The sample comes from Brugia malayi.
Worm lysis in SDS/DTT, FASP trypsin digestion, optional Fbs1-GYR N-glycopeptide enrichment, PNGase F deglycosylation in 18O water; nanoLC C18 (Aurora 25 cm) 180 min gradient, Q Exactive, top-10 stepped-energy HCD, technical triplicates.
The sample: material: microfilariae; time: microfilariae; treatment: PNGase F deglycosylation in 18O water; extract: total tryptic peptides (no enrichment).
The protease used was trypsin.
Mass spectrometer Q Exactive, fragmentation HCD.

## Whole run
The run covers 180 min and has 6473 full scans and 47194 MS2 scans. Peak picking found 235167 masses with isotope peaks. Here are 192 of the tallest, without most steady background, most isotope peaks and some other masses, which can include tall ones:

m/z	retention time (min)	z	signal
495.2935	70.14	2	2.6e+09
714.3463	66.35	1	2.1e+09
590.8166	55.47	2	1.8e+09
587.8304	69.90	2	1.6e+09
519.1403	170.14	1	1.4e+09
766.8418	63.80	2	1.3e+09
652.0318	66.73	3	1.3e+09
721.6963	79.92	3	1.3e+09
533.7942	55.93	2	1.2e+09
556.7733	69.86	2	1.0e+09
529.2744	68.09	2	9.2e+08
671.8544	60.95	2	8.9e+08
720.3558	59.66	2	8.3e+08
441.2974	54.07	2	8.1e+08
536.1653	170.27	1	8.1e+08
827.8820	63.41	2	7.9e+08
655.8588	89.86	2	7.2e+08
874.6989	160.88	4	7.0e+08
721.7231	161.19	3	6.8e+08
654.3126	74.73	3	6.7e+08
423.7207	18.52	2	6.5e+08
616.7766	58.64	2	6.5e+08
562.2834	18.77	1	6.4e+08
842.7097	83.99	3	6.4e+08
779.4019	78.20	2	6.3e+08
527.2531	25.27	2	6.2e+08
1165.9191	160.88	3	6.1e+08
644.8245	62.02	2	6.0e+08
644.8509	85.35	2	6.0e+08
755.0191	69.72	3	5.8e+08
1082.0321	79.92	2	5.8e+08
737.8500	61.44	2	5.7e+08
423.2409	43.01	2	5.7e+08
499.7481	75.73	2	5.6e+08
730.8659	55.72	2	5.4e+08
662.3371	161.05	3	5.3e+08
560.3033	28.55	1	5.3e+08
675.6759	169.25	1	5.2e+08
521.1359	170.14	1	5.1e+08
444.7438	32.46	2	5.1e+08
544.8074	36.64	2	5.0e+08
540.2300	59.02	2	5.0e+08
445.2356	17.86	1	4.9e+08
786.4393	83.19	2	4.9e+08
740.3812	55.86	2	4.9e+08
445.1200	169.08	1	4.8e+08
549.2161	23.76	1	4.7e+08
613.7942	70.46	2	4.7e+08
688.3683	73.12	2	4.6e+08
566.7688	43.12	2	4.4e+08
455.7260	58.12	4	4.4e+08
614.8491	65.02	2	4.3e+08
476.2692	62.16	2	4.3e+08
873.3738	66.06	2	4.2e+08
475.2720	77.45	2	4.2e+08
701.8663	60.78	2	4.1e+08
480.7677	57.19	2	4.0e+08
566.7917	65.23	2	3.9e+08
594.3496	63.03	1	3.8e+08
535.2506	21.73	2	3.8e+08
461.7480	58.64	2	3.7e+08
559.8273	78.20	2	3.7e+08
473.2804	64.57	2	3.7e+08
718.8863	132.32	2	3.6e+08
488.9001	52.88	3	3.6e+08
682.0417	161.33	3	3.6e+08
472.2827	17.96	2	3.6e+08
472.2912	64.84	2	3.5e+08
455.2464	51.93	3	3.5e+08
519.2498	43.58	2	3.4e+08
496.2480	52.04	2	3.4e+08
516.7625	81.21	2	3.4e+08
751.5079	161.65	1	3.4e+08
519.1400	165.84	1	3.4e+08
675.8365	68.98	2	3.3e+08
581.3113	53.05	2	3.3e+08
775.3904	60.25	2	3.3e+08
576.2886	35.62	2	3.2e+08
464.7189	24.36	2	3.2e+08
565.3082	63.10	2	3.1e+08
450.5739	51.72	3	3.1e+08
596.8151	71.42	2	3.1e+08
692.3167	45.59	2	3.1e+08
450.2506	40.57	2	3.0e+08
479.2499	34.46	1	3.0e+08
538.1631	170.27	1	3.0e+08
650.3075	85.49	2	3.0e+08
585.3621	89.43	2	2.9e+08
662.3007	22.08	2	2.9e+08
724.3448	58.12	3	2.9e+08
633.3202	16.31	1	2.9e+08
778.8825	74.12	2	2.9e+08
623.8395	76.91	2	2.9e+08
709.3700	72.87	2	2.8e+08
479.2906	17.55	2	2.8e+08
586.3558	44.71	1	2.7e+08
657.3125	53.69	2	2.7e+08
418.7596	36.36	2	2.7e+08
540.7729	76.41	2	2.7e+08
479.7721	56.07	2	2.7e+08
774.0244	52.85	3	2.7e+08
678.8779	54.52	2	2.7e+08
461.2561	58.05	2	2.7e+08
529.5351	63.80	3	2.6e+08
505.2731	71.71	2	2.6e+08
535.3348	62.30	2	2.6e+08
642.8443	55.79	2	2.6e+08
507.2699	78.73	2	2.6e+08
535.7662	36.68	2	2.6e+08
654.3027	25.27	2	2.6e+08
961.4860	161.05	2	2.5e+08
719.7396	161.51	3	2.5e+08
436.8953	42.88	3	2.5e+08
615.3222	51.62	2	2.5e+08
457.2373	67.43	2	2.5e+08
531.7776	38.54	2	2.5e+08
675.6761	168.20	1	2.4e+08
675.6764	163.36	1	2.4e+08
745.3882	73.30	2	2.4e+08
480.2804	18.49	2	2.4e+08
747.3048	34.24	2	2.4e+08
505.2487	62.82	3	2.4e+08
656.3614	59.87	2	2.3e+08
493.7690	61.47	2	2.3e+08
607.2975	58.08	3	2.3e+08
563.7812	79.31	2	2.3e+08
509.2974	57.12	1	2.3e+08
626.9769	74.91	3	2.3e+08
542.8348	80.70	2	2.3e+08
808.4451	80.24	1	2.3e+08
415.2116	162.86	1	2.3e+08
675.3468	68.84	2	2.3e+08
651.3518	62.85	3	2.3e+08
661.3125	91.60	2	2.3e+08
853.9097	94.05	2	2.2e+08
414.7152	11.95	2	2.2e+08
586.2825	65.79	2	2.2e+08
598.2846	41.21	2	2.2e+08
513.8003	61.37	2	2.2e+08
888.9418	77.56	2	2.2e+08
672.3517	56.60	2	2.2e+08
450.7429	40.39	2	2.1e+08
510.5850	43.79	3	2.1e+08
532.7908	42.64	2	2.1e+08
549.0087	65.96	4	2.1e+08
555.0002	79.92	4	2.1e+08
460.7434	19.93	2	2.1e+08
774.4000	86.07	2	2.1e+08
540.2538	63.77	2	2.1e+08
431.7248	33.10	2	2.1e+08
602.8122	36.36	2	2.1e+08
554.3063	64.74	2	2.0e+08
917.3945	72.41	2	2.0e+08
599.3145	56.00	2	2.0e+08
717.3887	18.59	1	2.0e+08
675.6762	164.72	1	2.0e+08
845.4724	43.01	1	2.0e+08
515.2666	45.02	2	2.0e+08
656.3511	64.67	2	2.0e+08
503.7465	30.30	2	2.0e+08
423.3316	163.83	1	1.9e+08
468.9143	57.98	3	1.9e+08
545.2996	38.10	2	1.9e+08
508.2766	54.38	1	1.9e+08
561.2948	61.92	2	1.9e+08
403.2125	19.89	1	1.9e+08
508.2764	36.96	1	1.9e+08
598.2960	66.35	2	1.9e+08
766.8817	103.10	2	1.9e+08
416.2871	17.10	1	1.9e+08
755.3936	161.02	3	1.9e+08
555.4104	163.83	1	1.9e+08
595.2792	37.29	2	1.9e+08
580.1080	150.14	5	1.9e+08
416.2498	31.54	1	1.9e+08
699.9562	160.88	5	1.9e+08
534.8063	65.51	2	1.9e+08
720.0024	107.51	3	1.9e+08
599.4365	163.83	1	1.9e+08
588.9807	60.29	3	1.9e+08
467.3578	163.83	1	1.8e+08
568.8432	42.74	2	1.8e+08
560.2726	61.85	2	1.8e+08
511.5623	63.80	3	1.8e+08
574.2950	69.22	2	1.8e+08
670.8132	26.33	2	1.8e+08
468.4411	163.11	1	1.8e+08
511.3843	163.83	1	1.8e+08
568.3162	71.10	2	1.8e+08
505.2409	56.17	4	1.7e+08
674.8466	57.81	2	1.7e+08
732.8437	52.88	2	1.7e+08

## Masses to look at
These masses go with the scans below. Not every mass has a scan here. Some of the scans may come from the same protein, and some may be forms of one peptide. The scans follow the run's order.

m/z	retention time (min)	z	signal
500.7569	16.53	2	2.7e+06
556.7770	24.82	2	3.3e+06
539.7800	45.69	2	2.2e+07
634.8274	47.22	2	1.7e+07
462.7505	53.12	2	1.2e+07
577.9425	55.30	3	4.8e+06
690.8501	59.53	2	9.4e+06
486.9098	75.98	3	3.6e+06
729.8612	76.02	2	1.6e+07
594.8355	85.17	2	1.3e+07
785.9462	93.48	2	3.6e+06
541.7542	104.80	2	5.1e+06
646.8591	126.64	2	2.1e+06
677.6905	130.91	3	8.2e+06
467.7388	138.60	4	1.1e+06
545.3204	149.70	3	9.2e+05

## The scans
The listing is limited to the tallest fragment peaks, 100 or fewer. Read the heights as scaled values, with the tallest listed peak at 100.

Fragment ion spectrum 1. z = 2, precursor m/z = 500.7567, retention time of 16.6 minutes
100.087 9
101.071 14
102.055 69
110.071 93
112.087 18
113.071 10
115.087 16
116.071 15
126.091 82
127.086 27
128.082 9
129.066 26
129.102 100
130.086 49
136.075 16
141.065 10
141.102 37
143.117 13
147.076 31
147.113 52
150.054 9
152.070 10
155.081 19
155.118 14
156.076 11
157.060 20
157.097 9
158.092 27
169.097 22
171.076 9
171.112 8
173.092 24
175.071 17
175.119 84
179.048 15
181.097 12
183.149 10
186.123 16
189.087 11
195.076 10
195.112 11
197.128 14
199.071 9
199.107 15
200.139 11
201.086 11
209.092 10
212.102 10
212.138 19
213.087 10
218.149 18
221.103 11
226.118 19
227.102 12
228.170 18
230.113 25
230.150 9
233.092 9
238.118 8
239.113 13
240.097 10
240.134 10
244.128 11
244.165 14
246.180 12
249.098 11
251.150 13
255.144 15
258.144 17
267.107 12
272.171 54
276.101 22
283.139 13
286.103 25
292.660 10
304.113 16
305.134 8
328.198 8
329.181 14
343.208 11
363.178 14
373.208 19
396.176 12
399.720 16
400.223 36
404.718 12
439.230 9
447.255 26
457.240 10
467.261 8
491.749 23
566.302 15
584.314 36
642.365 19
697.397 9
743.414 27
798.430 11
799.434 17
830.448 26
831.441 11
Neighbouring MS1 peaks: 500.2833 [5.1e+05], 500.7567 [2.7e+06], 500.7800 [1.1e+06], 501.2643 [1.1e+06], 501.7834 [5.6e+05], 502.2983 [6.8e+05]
Proposed sequence: none found

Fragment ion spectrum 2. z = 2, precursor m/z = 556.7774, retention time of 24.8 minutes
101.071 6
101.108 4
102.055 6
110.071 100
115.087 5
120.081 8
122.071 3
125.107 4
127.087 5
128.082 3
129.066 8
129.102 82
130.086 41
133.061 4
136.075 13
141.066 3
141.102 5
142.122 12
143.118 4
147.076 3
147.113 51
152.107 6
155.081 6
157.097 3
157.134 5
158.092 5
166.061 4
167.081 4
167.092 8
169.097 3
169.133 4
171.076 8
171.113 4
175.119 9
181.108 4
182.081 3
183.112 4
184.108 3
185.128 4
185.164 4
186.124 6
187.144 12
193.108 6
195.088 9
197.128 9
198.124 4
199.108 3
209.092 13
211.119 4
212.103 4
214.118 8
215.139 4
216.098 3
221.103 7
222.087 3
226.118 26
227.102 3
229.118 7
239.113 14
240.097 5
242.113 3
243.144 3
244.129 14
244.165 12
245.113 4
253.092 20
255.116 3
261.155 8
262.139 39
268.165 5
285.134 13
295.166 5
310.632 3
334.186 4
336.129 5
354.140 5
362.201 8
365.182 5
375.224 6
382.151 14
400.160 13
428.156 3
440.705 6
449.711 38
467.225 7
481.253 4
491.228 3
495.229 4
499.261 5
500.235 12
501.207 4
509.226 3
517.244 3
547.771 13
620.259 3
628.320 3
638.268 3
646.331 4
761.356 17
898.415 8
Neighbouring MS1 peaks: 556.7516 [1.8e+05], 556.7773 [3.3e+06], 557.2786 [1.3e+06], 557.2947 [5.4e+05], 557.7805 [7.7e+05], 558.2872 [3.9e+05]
Proposed sequence: LTHDFHTNK
Probability: 99%
Assignments:
101.108,Imm-K
110.071,Imm-H
120.081,Imm-F
129.102,y1-H2O
130.086,y1-NH3
147.113,y1
187.144,a2
197.128,b2-H2O
211.119,int. TH-CO
215.139,b2
216.098,int. TN
221.103,int. TH-H2O
239.113,int. TH
243.144,y2-H2O
244.129,y2-NH3
253.092,int. HD
261.155,y2
285.134,int. FH
334.186,b3-H2O
336.129,int. THD-H2O
354.140,int. THD
362.201,y3
400.160,int. HDF
440.705,y7-H2O 2+
449.711,y7 2+
467.225,b4
481.253,y4-H2O
491.228,y8-H2O 2+
499.261,y4
500.235,y8 2+
501.207,int. THDF
547.771,parent-H2O 2+
628.320,y5-H2O
646.331,y5
761.356,y6
898.415,y7

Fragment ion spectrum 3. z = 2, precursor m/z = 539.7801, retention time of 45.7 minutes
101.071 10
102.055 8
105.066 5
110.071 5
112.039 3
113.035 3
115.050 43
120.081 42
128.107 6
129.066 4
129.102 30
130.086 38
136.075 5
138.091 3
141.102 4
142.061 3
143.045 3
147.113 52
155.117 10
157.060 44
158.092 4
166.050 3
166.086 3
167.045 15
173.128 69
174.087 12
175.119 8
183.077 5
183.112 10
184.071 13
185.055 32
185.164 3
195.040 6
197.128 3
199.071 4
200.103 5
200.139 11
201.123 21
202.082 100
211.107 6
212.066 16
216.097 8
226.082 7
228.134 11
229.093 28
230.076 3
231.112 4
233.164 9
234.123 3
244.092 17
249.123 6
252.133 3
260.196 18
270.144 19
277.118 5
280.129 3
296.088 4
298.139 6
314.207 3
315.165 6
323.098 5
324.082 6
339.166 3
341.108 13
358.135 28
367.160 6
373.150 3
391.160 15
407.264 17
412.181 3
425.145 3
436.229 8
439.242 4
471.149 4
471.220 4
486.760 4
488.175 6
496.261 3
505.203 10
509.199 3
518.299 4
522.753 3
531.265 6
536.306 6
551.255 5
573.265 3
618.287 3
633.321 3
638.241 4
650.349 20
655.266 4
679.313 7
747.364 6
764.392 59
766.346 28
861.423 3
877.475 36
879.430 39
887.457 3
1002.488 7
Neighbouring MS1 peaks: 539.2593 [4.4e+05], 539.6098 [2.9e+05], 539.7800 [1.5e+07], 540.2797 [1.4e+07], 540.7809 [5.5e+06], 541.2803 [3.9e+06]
Proposed sequence: SNINNEFIK
Probability: 99%
Assignments:
102.055,Imm-E
120.081,Imm-F
129.102,y1-H2O
130.086,y1-NH3
147.113,y1
174.087,a2
184.071,b2-H2O
185.055,b2-NH3
202.082,b2
260.196,y2
298.139,b3-NH3
315.165,b3
358.135,int. NNE
373.150,int. NEF-H2O
391.160,int. NEF
407.264,y3
412.181,b4-NH3
439.242,y7 2+
471.220,int. INNE
496.261,y8 2+
505.203,int. NNEF
518.299,y4-H2O
531.265,parent-NH3 2+
536.306,y4
633.321,y5-NH3
650.349,y5
655.266,b6-NH3
747.364,y6-NH3
764.392,y6
877.475,y7

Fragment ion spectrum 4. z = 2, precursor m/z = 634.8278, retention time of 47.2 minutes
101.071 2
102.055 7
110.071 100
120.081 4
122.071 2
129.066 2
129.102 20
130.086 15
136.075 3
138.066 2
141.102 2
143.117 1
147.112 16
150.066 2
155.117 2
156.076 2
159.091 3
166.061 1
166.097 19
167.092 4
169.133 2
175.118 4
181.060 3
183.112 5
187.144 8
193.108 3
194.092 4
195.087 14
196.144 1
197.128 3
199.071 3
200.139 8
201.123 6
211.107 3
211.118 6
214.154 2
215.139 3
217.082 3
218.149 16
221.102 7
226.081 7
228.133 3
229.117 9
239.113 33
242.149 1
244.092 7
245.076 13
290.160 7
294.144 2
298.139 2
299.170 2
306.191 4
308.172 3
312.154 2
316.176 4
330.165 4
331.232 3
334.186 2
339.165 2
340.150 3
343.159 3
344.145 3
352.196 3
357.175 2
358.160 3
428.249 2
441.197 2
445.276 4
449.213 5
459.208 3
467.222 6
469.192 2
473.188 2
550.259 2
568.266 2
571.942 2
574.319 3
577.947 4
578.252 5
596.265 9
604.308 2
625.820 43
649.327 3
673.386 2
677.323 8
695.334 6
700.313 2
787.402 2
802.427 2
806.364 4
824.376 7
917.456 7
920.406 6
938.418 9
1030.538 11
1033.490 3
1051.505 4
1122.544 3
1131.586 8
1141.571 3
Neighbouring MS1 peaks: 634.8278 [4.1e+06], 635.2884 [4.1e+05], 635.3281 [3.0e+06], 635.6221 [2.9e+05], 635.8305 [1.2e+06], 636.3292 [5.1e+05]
Proposed sequence: HTIDEVENIAK
Probability: 99%
Assignments:
102.055,Imm-E
110.071,Imm-H
129.102,y1-H2O
130.086,y1-NH3
147.112,y1
187.144,int. TI-CO
197.128,int. TI-H2O
200.139,y2-H2O
201.123,y2-NH3
211.118,a2
215.139,int. TI
217.082,int. DE-CO
218.149,y2
221.102,b2-H2O
226.081,int. EN-H2O
228.133,int. NI
229.117,int. ID
239.113,b2
244.092,int. EN
245.076,int. DE
299.170,int. NIA
312.154,int. TID-H2O
330.165,int. TID
331.232,y3
334.186,b3-H2O
339.165,b6-H2O 2+
340.150,int. IDE-H2O
343.159,int. VEN
344.145,int. DEV
352.196,b3
357.175,int. ENI
358.160,int. IDE
428.249,y4-NH3
445.276,y4
449.213,b4-H2O
459.208,int. TIDE
467.222,b4
473.188,int. DEVE
574.319,y5
578.252,b5-H2O
596.265,b5
625.820,parent-H2O 2+
673.386,y6
677.323,b6-H2O
695.334,b6
802.427,y7
806.364,b7-H2O
824.376,b7
917.456,y8
920.406,b8-H2O
938.418,b8
1030.538,y9
1033.490,b9-H2O
1051.505,b9
1122.544,b10
1131.586,y10

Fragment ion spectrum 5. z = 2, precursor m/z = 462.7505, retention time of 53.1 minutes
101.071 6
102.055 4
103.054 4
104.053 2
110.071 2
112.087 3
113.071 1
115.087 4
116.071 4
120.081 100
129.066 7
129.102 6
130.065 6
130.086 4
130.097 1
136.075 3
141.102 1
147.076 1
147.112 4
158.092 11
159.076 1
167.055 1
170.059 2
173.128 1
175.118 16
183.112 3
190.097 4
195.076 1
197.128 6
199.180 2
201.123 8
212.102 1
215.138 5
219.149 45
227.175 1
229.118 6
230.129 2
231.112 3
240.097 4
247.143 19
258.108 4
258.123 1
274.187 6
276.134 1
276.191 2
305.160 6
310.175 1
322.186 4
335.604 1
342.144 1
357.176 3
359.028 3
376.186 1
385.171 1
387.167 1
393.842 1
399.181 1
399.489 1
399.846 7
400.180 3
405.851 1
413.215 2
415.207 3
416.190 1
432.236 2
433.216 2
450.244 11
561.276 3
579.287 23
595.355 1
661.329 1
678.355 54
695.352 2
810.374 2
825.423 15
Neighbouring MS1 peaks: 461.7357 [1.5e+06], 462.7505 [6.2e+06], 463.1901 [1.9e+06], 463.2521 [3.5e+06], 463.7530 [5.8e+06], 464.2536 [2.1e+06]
Proposed sequence: VFVEQFR
Probability: 99%
Assignments:
101.071,Imm-Q
102.055,Imm-E
112.087,Imm-R-NH3
120.081,Imm-F
158.092,y1-NH3
175.118,y1
201.123,int. VE-CO
219.149,a2
229.118,int. VE
240.097,int. EQ-H2O
247.143,b2
258.108,int. EQ
276.134,int. QF
305.160,y2-NH3
322.186,y2
357.176,int. VEQ
376.186,int. FVE
413.215,y6 2+
432.236,y3-H2O
433.216,y3-NH3
450.244,y3
561.276,y4-H2O
579.287,y4
661.329,y5-NH3
678.355,y5
825.423,y6

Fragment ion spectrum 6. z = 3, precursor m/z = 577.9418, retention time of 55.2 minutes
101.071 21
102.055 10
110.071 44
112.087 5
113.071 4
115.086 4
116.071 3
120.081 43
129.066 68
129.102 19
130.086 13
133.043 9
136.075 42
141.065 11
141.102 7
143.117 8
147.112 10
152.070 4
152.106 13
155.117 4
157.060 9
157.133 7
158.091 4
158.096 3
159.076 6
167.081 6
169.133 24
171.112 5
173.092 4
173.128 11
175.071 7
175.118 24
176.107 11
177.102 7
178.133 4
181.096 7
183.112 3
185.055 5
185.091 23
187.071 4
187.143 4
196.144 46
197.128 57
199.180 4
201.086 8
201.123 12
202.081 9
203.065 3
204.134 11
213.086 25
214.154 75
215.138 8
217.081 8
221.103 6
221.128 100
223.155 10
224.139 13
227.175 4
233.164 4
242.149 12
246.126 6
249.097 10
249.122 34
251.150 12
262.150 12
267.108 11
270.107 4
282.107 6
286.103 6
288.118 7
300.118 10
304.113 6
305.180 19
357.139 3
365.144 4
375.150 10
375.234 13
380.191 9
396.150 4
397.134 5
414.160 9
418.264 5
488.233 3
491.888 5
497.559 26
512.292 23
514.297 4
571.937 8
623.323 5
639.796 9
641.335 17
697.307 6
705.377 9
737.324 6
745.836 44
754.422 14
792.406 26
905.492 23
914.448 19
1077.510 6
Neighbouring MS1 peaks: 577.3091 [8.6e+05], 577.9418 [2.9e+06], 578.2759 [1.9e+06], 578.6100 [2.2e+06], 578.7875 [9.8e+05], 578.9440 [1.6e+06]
Proposed sequence: QIPDSNYC[+57.0215]IEHLSR
Probability: 99%
Assignments:
101.071,a1
102.055,Imm-E
110.071,Imm-H
112.087,Imm-R-NH3
133.043,Imm-C(cam)
136.075,Imm-Y
158.091,y1-NH3
175.118,y1
214.154,a2
224.139,b2-H2O
242.149,b2
262.150,y2
282.107,int. PDS-H2O
300.118,int. PDS
365.144,int. SNY
375.234,y3
380.191,int. IEH
414.160,int. PDSN
497.559,y12 3+
512.292,y4
571.937,parent-H2O 3+
623.323,y5-H2O
639.796,y10 2+
641.335,y5
697.307,y11 2+
737.324,y12-NH3 2+
745.836,y12 2+
754.422,y6
914.448,y7
1077.510,y8

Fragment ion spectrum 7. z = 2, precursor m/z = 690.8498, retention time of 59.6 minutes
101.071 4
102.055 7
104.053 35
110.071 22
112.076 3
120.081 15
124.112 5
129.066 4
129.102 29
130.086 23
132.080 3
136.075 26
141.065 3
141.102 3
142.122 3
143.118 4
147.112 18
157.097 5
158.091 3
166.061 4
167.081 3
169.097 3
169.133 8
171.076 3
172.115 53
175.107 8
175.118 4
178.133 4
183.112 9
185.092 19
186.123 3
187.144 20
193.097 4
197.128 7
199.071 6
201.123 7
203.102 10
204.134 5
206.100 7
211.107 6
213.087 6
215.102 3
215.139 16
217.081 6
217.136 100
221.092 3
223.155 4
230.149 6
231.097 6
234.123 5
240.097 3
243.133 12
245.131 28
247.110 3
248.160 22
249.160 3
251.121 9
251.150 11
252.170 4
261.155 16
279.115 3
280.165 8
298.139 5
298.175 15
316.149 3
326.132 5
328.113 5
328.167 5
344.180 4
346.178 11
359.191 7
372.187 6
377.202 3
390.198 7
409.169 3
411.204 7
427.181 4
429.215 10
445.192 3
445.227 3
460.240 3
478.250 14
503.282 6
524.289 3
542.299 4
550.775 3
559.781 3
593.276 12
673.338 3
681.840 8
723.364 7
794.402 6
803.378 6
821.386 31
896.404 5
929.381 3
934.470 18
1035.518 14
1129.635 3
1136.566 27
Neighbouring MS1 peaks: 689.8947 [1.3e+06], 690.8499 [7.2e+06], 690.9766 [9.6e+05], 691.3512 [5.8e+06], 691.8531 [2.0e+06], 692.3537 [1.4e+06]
Proposed sequence: MLTTIEVDTETK
Probability: 99%
Assignments:
102.055,Imm-E
104.053,Imm-M
129.102,y1-H2O
130.086,y1-NH3
147.112,y1
175.107,int. TT-CO
185.092,int. TT-H2O
187.144,int. LT-CO
197.128,int. LT-H2O
199.071,int. DT-H2O
203.102,int. TT
213.087,int. TE-H2O
215.102,int. VD
215.139,int. LT
217.081,int. DT
217.136,a2
230.149,y2-H2O
231.097,int. TE
243.133,int. IE
245.131,b2
248.160,y2
298.139,int. VDT-H2O
316.149,int. VDT
328.167,b3-H2O
344.180,int. TIE
346.178,b3
359.191,y3-H2O
377.202,y3
429.215,b4-H2O
445.192,int. EVDT
445.227,int. TTIE
460.240,y4-H2O
478.250,y4
542.299,b5-H2O
559.781,y10-H2O 2+
593.276,y5
681.840,parent-H2O 2+
803.378,y7-H2O
821.386,y7
934.470,y8
1035.518,y9
1136.566,y10

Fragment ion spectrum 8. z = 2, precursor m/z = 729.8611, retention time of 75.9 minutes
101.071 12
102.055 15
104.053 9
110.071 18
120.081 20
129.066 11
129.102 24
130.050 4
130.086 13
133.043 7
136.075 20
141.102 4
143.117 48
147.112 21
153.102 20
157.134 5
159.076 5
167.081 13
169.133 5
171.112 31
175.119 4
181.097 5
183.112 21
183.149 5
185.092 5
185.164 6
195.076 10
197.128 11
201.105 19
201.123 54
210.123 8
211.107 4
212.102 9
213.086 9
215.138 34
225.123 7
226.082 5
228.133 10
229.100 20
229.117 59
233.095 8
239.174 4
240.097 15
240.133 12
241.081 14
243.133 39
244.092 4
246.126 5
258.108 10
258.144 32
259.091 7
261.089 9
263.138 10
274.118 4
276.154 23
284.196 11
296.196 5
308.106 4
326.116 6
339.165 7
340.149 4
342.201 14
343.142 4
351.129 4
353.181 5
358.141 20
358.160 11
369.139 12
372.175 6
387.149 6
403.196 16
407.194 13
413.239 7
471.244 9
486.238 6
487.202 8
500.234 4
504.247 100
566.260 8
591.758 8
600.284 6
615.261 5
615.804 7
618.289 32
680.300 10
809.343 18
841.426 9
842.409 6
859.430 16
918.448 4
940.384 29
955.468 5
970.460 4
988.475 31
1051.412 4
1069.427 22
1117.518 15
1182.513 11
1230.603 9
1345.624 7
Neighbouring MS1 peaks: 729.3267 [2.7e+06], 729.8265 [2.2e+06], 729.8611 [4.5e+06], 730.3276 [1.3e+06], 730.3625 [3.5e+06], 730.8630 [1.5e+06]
Proposed sequence: IDLEEQLNPMEK
Probability: 99%
Assignments:
101.071,Imm-Q
102.055,Imm-E
104.053,Imm-M
129.102,y1-H2O
130.086,y1-NH3
147.112,y1
201.123,a2
211.107,b2-H2O
229.117,b2
258.144,y2-H2O
276.154,y2
340.149,int. DLE-H2O
342.201,b3
343.142,int. NPM
358.141,int. PME
358.160,int. DLE
369.139,int. EEQ-H2O
372.175,int. LEE
387.149,int. EEQ
407.194,y3
471.244,b4
486.238,y4-H2O
487.202,int. DLEE
500.234,int. LEEQ
504.247,y4
600.284,b5
615.804,y10 2+
618.289,y5
841.426,b7
842.409,y7-NH3
859.430,y7
955.468,b8
970.460,y8-H2O
988.475,y8
1117.518,y9
1230.603,y10
1345.624,y11

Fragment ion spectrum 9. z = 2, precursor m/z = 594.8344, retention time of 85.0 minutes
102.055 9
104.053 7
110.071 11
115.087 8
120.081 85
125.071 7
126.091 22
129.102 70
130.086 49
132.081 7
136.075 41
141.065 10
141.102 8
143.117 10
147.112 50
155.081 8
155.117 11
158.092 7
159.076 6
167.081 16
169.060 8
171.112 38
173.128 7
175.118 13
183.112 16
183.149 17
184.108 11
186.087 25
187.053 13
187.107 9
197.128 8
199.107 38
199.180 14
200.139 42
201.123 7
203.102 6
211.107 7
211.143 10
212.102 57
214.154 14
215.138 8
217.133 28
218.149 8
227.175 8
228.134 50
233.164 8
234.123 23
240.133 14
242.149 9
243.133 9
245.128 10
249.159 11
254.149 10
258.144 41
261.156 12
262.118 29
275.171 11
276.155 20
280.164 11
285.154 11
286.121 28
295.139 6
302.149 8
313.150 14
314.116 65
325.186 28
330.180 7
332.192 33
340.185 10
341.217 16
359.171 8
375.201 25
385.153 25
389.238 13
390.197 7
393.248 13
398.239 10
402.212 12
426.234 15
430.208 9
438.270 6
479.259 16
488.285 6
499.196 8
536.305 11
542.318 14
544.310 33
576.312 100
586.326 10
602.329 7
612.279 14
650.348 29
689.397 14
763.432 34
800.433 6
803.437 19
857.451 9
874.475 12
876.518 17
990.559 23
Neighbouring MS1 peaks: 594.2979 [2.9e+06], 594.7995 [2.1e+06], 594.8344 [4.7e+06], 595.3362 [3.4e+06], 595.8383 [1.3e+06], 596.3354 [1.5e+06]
Proposed sequence: TPNLINFIEK
Probability: 99%
Assignments:
102.055,Imm-E
120.081,Imm-F
129.102,y1-H2O
130.086,y1-NH3
147.112,y1
171.112,a2
199.107,b2
258.144,y2-H2O
276.155,y2
285.154,a3
295.139,b3-H2O
313.150,b3
325.186,int. PNL
341.217,int. NLI
375.201,int. INF
389.238,y3
398.239,a4
426.234,b4
438.270,int. PNLI
488.285,int. LINF
536.305,y4
544.310,y9 2+
586.326,parent-NH3 2+
650.348,y5
763.432,y6
800.433,b7
876.518,y7
990.559,y8

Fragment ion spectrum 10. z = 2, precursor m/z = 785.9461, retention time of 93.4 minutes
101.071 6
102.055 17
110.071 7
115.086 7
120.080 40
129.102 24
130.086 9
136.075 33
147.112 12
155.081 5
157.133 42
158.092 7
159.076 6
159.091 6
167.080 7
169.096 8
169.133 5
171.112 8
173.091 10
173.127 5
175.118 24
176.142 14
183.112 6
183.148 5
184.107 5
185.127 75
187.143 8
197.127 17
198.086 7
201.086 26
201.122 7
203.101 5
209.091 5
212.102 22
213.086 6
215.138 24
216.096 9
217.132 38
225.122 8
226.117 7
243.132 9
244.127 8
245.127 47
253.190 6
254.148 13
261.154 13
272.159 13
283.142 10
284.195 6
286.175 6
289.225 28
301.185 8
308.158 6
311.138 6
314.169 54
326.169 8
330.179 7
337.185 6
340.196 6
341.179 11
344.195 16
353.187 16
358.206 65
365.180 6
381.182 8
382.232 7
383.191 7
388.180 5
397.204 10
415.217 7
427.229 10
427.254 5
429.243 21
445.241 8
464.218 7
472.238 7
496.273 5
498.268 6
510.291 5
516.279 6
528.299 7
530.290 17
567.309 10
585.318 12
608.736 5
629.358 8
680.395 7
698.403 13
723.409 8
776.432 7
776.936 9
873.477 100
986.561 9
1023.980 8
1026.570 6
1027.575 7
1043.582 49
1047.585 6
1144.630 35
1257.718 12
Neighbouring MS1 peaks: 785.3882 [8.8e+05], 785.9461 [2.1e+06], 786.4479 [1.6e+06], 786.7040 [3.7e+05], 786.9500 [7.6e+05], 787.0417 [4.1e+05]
Proposed sequence: IAELTGLPFVTAPNK
Probability: 99%
Assignments:
102.055,Imm-E
120.080,Imm-F
129.102,y1-H2O
130.086,y1-NH3
147.112,y1
155.081,int. TA-H2O
157.133,a2
159.076,int. TG
169.096,int. AP
171.112,int. GL
173.091,int. TA
173.127,int. VT-CO
183.112,int. VT-H2O
184.107,int. PN-CO
185.127,b2
187.143,int. LT-CO
197.127,int. LT-H2O
201.086,int. AE
201.122,int. VT
212.102,int. PN
215.138,int. LT
217.132,int. PF-CO
225.122,int. EL-H2O
243.132,int. EL
244.127,y2-NH3
245.127,int. PF
254.148,int. LTG-H2O
261.154,y2
272.159,int. LTG
286.175,a3
314.169,b3
340.196,y3-H2O
341.179,y3-NH3
344.195,int. PFV
358.206,y3
415.217,int. AELT
427.254,b4
429.243,y4
445.241,int. PFVT
510.291,b5-H2O
516.279,int. PFVTA
528.299,b5
530.290,y5
567.309,b6-H2O
585.318,b6
629.358,y6
680.395,b7-H2O
698.403,b7
776.432,y7
776.936,parent-H2O 2+
873.477,y8
986.561,y9
1043.582,y10
1144.630,y11
1257.718,y12

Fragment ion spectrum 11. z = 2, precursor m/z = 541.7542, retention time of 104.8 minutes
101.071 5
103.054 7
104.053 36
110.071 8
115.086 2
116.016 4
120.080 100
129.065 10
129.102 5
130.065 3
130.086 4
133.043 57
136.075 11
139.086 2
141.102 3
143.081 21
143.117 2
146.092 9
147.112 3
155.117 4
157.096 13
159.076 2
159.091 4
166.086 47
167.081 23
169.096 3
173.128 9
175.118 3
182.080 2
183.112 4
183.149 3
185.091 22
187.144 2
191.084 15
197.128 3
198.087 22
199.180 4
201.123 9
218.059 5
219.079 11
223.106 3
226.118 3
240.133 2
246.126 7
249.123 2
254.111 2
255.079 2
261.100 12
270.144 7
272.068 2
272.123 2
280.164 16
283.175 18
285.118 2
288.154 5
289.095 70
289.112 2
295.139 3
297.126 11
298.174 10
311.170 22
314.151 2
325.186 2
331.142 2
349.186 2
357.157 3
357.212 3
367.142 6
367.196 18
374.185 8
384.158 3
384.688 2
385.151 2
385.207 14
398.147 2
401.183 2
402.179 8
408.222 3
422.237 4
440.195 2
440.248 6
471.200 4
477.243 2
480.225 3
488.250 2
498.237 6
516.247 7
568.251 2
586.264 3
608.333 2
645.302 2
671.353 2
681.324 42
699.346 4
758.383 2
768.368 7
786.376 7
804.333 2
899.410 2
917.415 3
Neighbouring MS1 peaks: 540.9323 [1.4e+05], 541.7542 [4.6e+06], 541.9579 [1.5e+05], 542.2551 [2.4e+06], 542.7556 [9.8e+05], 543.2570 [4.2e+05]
Proposed sequence: AGC[+57.0215]IPSLSMF
Probability: 99%
Assignments:
101.071,a2
104.053,Imm-M
120.080,Imm-F
129.065,b2
133.043,Imm-C(cam)
157.096,int. PS-CO
166.086,y1
167.081,int. PS-H2O
173.128,int. SL-CO
183.112,int. SL-H2O
185.091,int. PS
191.084,int. SM-CO
201.123,int. SL
218.059,int. GC[+57.0215]
219.079,int. SM
261.100,a3
270.144,int. SLS-H2O
280.164,int. IPS-H2O
288.154,int. SLS
289.095,b3
297.126,y2
298.174,int. IPS
331.142,int. GC[+57.0215]I
374.185,a4
384.158,y3
385.207,int. PSLS
402.179,b4
516.247,int. PSLSM
568.251,b6-H2O
586.264,b6
671.353,a7
681.324,y6
699.346,b7
758.383,a8
768.368,b8-H2O
786.376,b8
899.410,b9-H2O
917.415,b9

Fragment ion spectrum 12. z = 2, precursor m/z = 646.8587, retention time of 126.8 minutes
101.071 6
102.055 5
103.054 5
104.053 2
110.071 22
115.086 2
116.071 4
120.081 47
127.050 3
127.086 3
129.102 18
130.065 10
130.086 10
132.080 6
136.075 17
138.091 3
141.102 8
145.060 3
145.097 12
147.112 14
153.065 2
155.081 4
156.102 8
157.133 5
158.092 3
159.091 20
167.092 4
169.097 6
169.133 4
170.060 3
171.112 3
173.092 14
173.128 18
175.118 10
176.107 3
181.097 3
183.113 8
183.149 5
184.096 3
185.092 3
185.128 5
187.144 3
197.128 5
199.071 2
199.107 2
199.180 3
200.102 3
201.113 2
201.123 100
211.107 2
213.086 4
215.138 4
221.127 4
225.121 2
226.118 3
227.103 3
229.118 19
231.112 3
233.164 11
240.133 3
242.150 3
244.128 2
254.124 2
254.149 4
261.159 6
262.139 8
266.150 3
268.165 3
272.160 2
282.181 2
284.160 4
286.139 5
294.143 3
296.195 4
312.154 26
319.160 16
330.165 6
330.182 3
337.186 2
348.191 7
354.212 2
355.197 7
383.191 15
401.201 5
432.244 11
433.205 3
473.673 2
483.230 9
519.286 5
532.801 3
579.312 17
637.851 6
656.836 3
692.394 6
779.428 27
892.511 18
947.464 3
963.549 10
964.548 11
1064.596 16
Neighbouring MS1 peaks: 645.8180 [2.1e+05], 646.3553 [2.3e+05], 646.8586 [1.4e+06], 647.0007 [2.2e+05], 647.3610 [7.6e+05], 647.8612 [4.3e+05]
Proposed sequence: DLTALSIFLGDK
Probability: 99%
Assignments:
120.081,Imm-F
129.102,y1-H2O
130.086,y1-NH3
145.097,int. TA-CO
147.112,y1
155.081,int. TA-H2O
157.133,int. AL-CO
171.112,int. LG
173.092,int. TA
185.128,int. AL
187.144,int. LT-CO
197.128,int. LT-H2O
201.123,a2
211.107,b2-H2O
215.138,int. LT
229.118,b2
233.164,int. IF-CO
244.128,y2-H2O
254.149,int. ALS-H2O
261.159,int. IF
262.139,y2
272.160,int. ALS
286.139,int. LGD
312.154,b3-H2O
319.160,y3
330.165,b3
330.182,int. SIF-H2O
348.191,int. SIF
383.191,b4-H2O
401.201,b4
432.244,y4
433.205,int. FLGD
532.801,y10 2+
579.312,y5
637.851,parent-H2O 2+
692.394,y6
779.428,y7
892.511,y8
963.549,y9
964.548,y9 13C
1064.596,y10

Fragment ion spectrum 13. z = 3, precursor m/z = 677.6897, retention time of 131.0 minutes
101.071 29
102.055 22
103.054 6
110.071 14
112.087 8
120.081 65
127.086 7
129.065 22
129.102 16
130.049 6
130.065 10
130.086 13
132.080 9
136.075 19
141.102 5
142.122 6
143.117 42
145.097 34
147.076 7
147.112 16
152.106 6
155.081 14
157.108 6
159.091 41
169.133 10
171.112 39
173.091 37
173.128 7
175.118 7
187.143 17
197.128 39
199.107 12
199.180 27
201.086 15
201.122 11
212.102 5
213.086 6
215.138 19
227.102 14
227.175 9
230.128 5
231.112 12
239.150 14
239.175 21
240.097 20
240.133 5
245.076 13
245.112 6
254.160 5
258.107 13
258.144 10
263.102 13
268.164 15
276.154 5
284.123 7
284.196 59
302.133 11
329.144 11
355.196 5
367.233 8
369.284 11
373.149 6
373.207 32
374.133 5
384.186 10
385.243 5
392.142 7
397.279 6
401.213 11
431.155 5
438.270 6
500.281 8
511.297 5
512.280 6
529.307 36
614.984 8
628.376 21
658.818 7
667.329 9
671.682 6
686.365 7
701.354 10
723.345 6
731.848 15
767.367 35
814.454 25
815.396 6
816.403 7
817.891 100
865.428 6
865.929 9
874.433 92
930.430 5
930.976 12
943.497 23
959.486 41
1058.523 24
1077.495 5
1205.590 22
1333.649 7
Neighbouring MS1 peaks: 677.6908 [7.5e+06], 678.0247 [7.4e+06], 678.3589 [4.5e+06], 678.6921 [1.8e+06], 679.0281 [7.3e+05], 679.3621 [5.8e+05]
Proposed sequence: LGILTAEQFDEWVRPEK
Probability: 99%
Assignments:
101.071,Imm-Q
102.055,Imm-E
112.087,Imm-R-NH3
120.081,Imm-F
129.102,y1-H2O
130.086,y1-NH3
143.117,a2
145.097,int. TA-CO
147.112,y1
155.081,int. TA-H2O
159.091,Imm-W
171.112,b2
173.091,int. TA
187.143,int. LT-CO
197.128,int. LT-H2O
199.107,int. PE-CO
199.180,int. IL-CO
201.086,int. AE
215.138,int. LT
227.102,int. PE
227.175,int. IL
240.097,int. EQ-H2O
245.076,int. DE
254.160,int. RP
258.107,int. EQ
258.144,y2-H2O
263.102,int. FD
276.154,y2
284.123,int. TAE-H2O
284.196,b3
302.133,int. TAE
329.144,int. AEQ
355.196,y3-H2O
369.284,a4
373.207,y3
374.133,int. FDE-H2O
385.243,int. GILT
392.142,int. FDE
397.279,b4
431.155,int. DEW
511.297,y4-H2O
512.280,y4-NH3
529.307,y4
628.376,y5
658.818,y10-NH3 2+
667.329,y10 2+
671.682,parent-H2O 3+
731.848,y11 2+
767.367,y12 2+
814.454,y6
817.891,y13 2+
865.428,y14-H2O 2+
865.929,y14-H2O 2+ 13C
874.433,y14 2+
930.976,y15 2+
943.497,y7
959.486,y16 2+
1058.523,y8
1205.590,y9
1333.649,y10

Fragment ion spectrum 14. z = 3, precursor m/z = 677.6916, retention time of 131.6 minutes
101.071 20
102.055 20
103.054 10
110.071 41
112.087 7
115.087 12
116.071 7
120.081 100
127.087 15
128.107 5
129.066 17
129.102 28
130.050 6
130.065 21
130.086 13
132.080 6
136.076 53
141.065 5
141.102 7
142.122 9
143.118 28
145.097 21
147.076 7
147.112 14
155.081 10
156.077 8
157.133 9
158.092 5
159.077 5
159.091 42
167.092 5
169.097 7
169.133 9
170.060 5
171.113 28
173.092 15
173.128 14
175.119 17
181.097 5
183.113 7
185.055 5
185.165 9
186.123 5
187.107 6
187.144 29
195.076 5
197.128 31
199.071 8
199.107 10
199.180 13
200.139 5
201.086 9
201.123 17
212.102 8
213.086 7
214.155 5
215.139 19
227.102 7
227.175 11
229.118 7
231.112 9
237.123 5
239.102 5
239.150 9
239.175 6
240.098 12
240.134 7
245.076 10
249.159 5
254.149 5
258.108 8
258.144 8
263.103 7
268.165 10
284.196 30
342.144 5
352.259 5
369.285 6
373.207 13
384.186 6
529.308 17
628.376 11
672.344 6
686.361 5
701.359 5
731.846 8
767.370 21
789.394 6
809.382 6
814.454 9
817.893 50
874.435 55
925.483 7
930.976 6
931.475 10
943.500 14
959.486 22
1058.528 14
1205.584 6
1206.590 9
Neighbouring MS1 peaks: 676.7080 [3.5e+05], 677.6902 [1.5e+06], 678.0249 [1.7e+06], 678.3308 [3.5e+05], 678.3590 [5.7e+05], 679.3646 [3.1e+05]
The same precursor as scan 13. Shared peaks include scan 13's y8, y9, y11 2+, y12 2+, y13 2+, y14 2+, y15 2+ and y16 2+.
Proposed sequence: LGILTAEQFDEWVRPEK
Probability: 99%
Assignments:
101.071,Imm-Q
102.055,Imm-E
112.087,Imm-R-NH3
120.081,Imm-F
129.102,y1-H2O
130.086,y1-NH3
143.118,a2
147.112,y1
159.091,Imm-W
171.113,b2
187.107,y3 2+
258.144,y2-H2O
284.196,b3
373.207,y3
529.308,y4
628.376,y5
731.846,y11 2+
767.370,y12 2+
809.382,y13-NH3 2+
814.454,y6
817.893,y13 2+
874.435,y14 2+
925.483,y7-H2O
930.976,y15 2+
931.475,y15 2+ 13C
943.500,y7
959.486,y16 2+
1058.528,y8
1205.584,y9

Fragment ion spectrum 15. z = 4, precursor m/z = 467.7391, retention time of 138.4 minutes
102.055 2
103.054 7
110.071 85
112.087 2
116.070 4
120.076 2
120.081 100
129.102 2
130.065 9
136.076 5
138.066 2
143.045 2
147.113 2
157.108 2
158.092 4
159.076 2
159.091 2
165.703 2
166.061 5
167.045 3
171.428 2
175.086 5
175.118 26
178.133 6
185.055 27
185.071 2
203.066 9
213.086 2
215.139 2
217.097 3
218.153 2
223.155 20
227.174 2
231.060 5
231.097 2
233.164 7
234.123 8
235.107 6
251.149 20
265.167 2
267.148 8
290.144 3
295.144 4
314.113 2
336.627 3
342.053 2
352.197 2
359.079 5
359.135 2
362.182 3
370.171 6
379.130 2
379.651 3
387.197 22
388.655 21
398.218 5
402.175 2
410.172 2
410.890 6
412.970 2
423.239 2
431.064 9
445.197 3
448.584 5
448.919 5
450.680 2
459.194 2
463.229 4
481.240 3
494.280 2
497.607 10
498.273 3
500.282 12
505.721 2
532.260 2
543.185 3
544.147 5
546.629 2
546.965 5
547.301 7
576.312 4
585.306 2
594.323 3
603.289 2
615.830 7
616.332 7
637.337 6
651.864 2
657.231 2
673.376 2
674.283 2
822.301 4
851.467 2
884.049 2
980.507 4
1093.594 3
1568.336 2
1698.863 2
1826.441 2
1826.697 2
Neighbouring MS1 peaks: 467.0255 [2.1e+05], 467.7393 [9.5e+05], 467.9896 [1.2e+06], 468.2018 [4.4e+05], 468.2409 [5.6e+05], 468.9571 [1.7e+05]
Proposed sequence: DDFFIHIETIHLPDR
Probability: 99%
Assignments:
102.055,Imm-E
110.071,Imm-H
112.087,Imm-R-NH3
120.081,Imm-F
157.108,y1-H2O
158.092,y1-NH3
175.118,y1
203.066,a2
213.086,int. PD
215.139,int. TI
223.155,int. IH-CO
231.060,b2
231.097,int. ET
251.149,int. IH
267.148,int. FF-CO
290.144,y2
295.144,int. FF
352.197,int. TIH
370.171,y3-NH3
387.197,y3
398.218,int. FIH
410.172,int. DFF
410.890,y10 3+
448.584,y11 3+
448.919,y11 3+ 13C
463.229,int. HLPD
481.240,int. HIET
497.607,y12 3+
500.282,y4
546.629,y13 3+
547.301,y9 2+
615.830,y10 2+
616.332,y10 2+ 13C
637.337,y5
851.467,y7
980.507,y8
1093.594,y9

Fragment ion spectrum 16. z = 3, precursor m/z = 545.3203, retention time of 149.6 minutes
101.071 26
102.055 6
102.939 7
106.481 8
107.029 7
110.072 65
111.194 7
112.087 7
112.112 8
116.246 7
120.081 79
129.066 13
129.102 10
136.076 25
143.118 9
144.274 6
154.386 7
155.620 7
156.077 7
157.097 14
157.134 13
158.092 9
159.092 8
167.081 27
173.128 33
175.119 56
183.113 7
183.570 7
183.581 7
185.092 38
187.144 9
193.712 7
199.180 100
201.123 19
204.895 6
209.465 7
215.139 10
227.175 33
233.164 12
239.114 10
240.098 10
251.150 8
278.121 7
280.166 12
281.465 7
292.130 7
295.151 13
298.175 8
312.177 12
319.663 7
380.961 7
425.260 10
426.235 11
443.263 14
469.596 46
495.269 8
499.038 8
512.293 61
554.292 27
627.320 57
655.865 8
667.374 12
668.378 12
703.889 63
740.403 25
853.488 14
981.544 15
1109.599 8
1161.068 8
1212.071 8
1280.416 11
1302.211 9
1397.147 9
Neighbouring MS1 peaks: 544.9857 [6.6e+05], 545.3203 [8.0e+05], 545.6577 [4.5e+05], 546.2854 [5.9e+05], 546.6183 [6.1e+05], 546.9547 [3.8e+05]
Proposed sequence: LLPSLQQLLDSLHR isolated at M+1
Probability: 99%
Assignments:
101.071,Imm-Q
110.072,Imm-H
112.087,Imm-R-NH3
157.097,int. PS-CO
158.092,y1-NH3
167.081,int. PS-H2O
173.128,int. SL-CO
175.119,y1
183.113,int. SL-H2O
185.092,int. PS
199.180,a2
201.123,int. SL
227.175,b2
251.150,int. LH
280.166,int. LPS-H2O
295.151,y2-NH3
298.175,int. LPS
312.177,y2
425.260,y3
426.235,int. PSLQ
469.596,y12 3+
495.269,y4-NH3
512.293,y4
554.292,int. PSLQQ
627.320,y5
667.374,int. PSLQQL
668.378,int. PSLQQL 13C
703.889,y12 2+
740.403,y6
853.488,y7
981.544,y8
1109.599,y9

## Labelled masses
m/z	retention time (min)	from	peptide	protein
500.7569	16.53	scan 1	not assigned	-
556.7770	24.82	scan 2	LTHDFHTNK	Bma-rps-17
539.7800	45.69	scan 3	SNINNEFIK	Bm6893, isoform b (A0A1P6CAI8)
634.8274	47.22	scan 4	HTIDEVENIAK	Bm6893, isoform b (A0A1P6CAI8)
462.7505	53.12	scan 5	VFVEQFR	Bm6893, isoform b (A0A1P6CAI8)
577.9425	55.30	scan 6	QIPDSNYC[+57.0215]IEHLSR	Bm6893, isoform b (A0A1P6CAI8)
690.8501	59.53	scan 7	MLTTIEVDTETK	Bma-rps-17
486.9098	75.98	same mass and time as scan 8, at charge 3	IDLEEQLNPMEK	Bm6893, isoform b (A0A1P6CAI8)
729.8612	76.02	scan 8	IDLEEQLNPMEK	Bm6893, isoform b (A0A1P6CAI8)
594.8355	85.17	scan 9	TPNLINFIEK	Bm6893, isoform b (A0A1P6CAI8)
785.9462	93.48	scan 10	IAELTGLPFVTAPNK	Bma-fum-1
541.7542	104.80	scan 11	AGC[+57.0215]IPSLSMF	Bm6893, isoform b (A0A1P6CAI8)
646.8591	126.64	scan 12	DLTALSIFLGDK	Bm6893, isoform b (A0A1P6CAI8)
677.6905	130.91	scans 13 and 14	LGILTAEQFDEWVRPEK	Bma-fum-1
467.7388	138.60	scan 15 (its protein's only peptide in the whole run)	DDFFIHIETIHLPDR	Bm6815, isoform c (A0A1P6C981) (rests on one peptide)
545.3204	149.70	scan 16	LLPSLQQLLDSLHR isolated at M+1	Bma-fum-1

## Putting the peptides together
- Scans 2 and 7: 2 peptides of Small ribosomal subunit protein eS17 (Bma-rps-17, A0A1I9G0F4). These scans cover residues 26-34 and 97-108 of its 133 residues.
- Scans 3, 4, 5, 6, 8, 9, 11 and 12: 8 peptides of Bm6893, isoform b (Bm6893, A0A1P6CAI8). These scans cover residues 24-33, 49-57, 73-86, 90-101, 151-157, 172-182, 184-195 and 235-244 of its 276 residues.
- Scans 10, 13, 14 and 16: 3 peptides of fumarate hydratase (Bma-fum-1, A0A4E9FCM9). These scans cover residues 201-214, 291-305 and 483-499 of its 504 residues.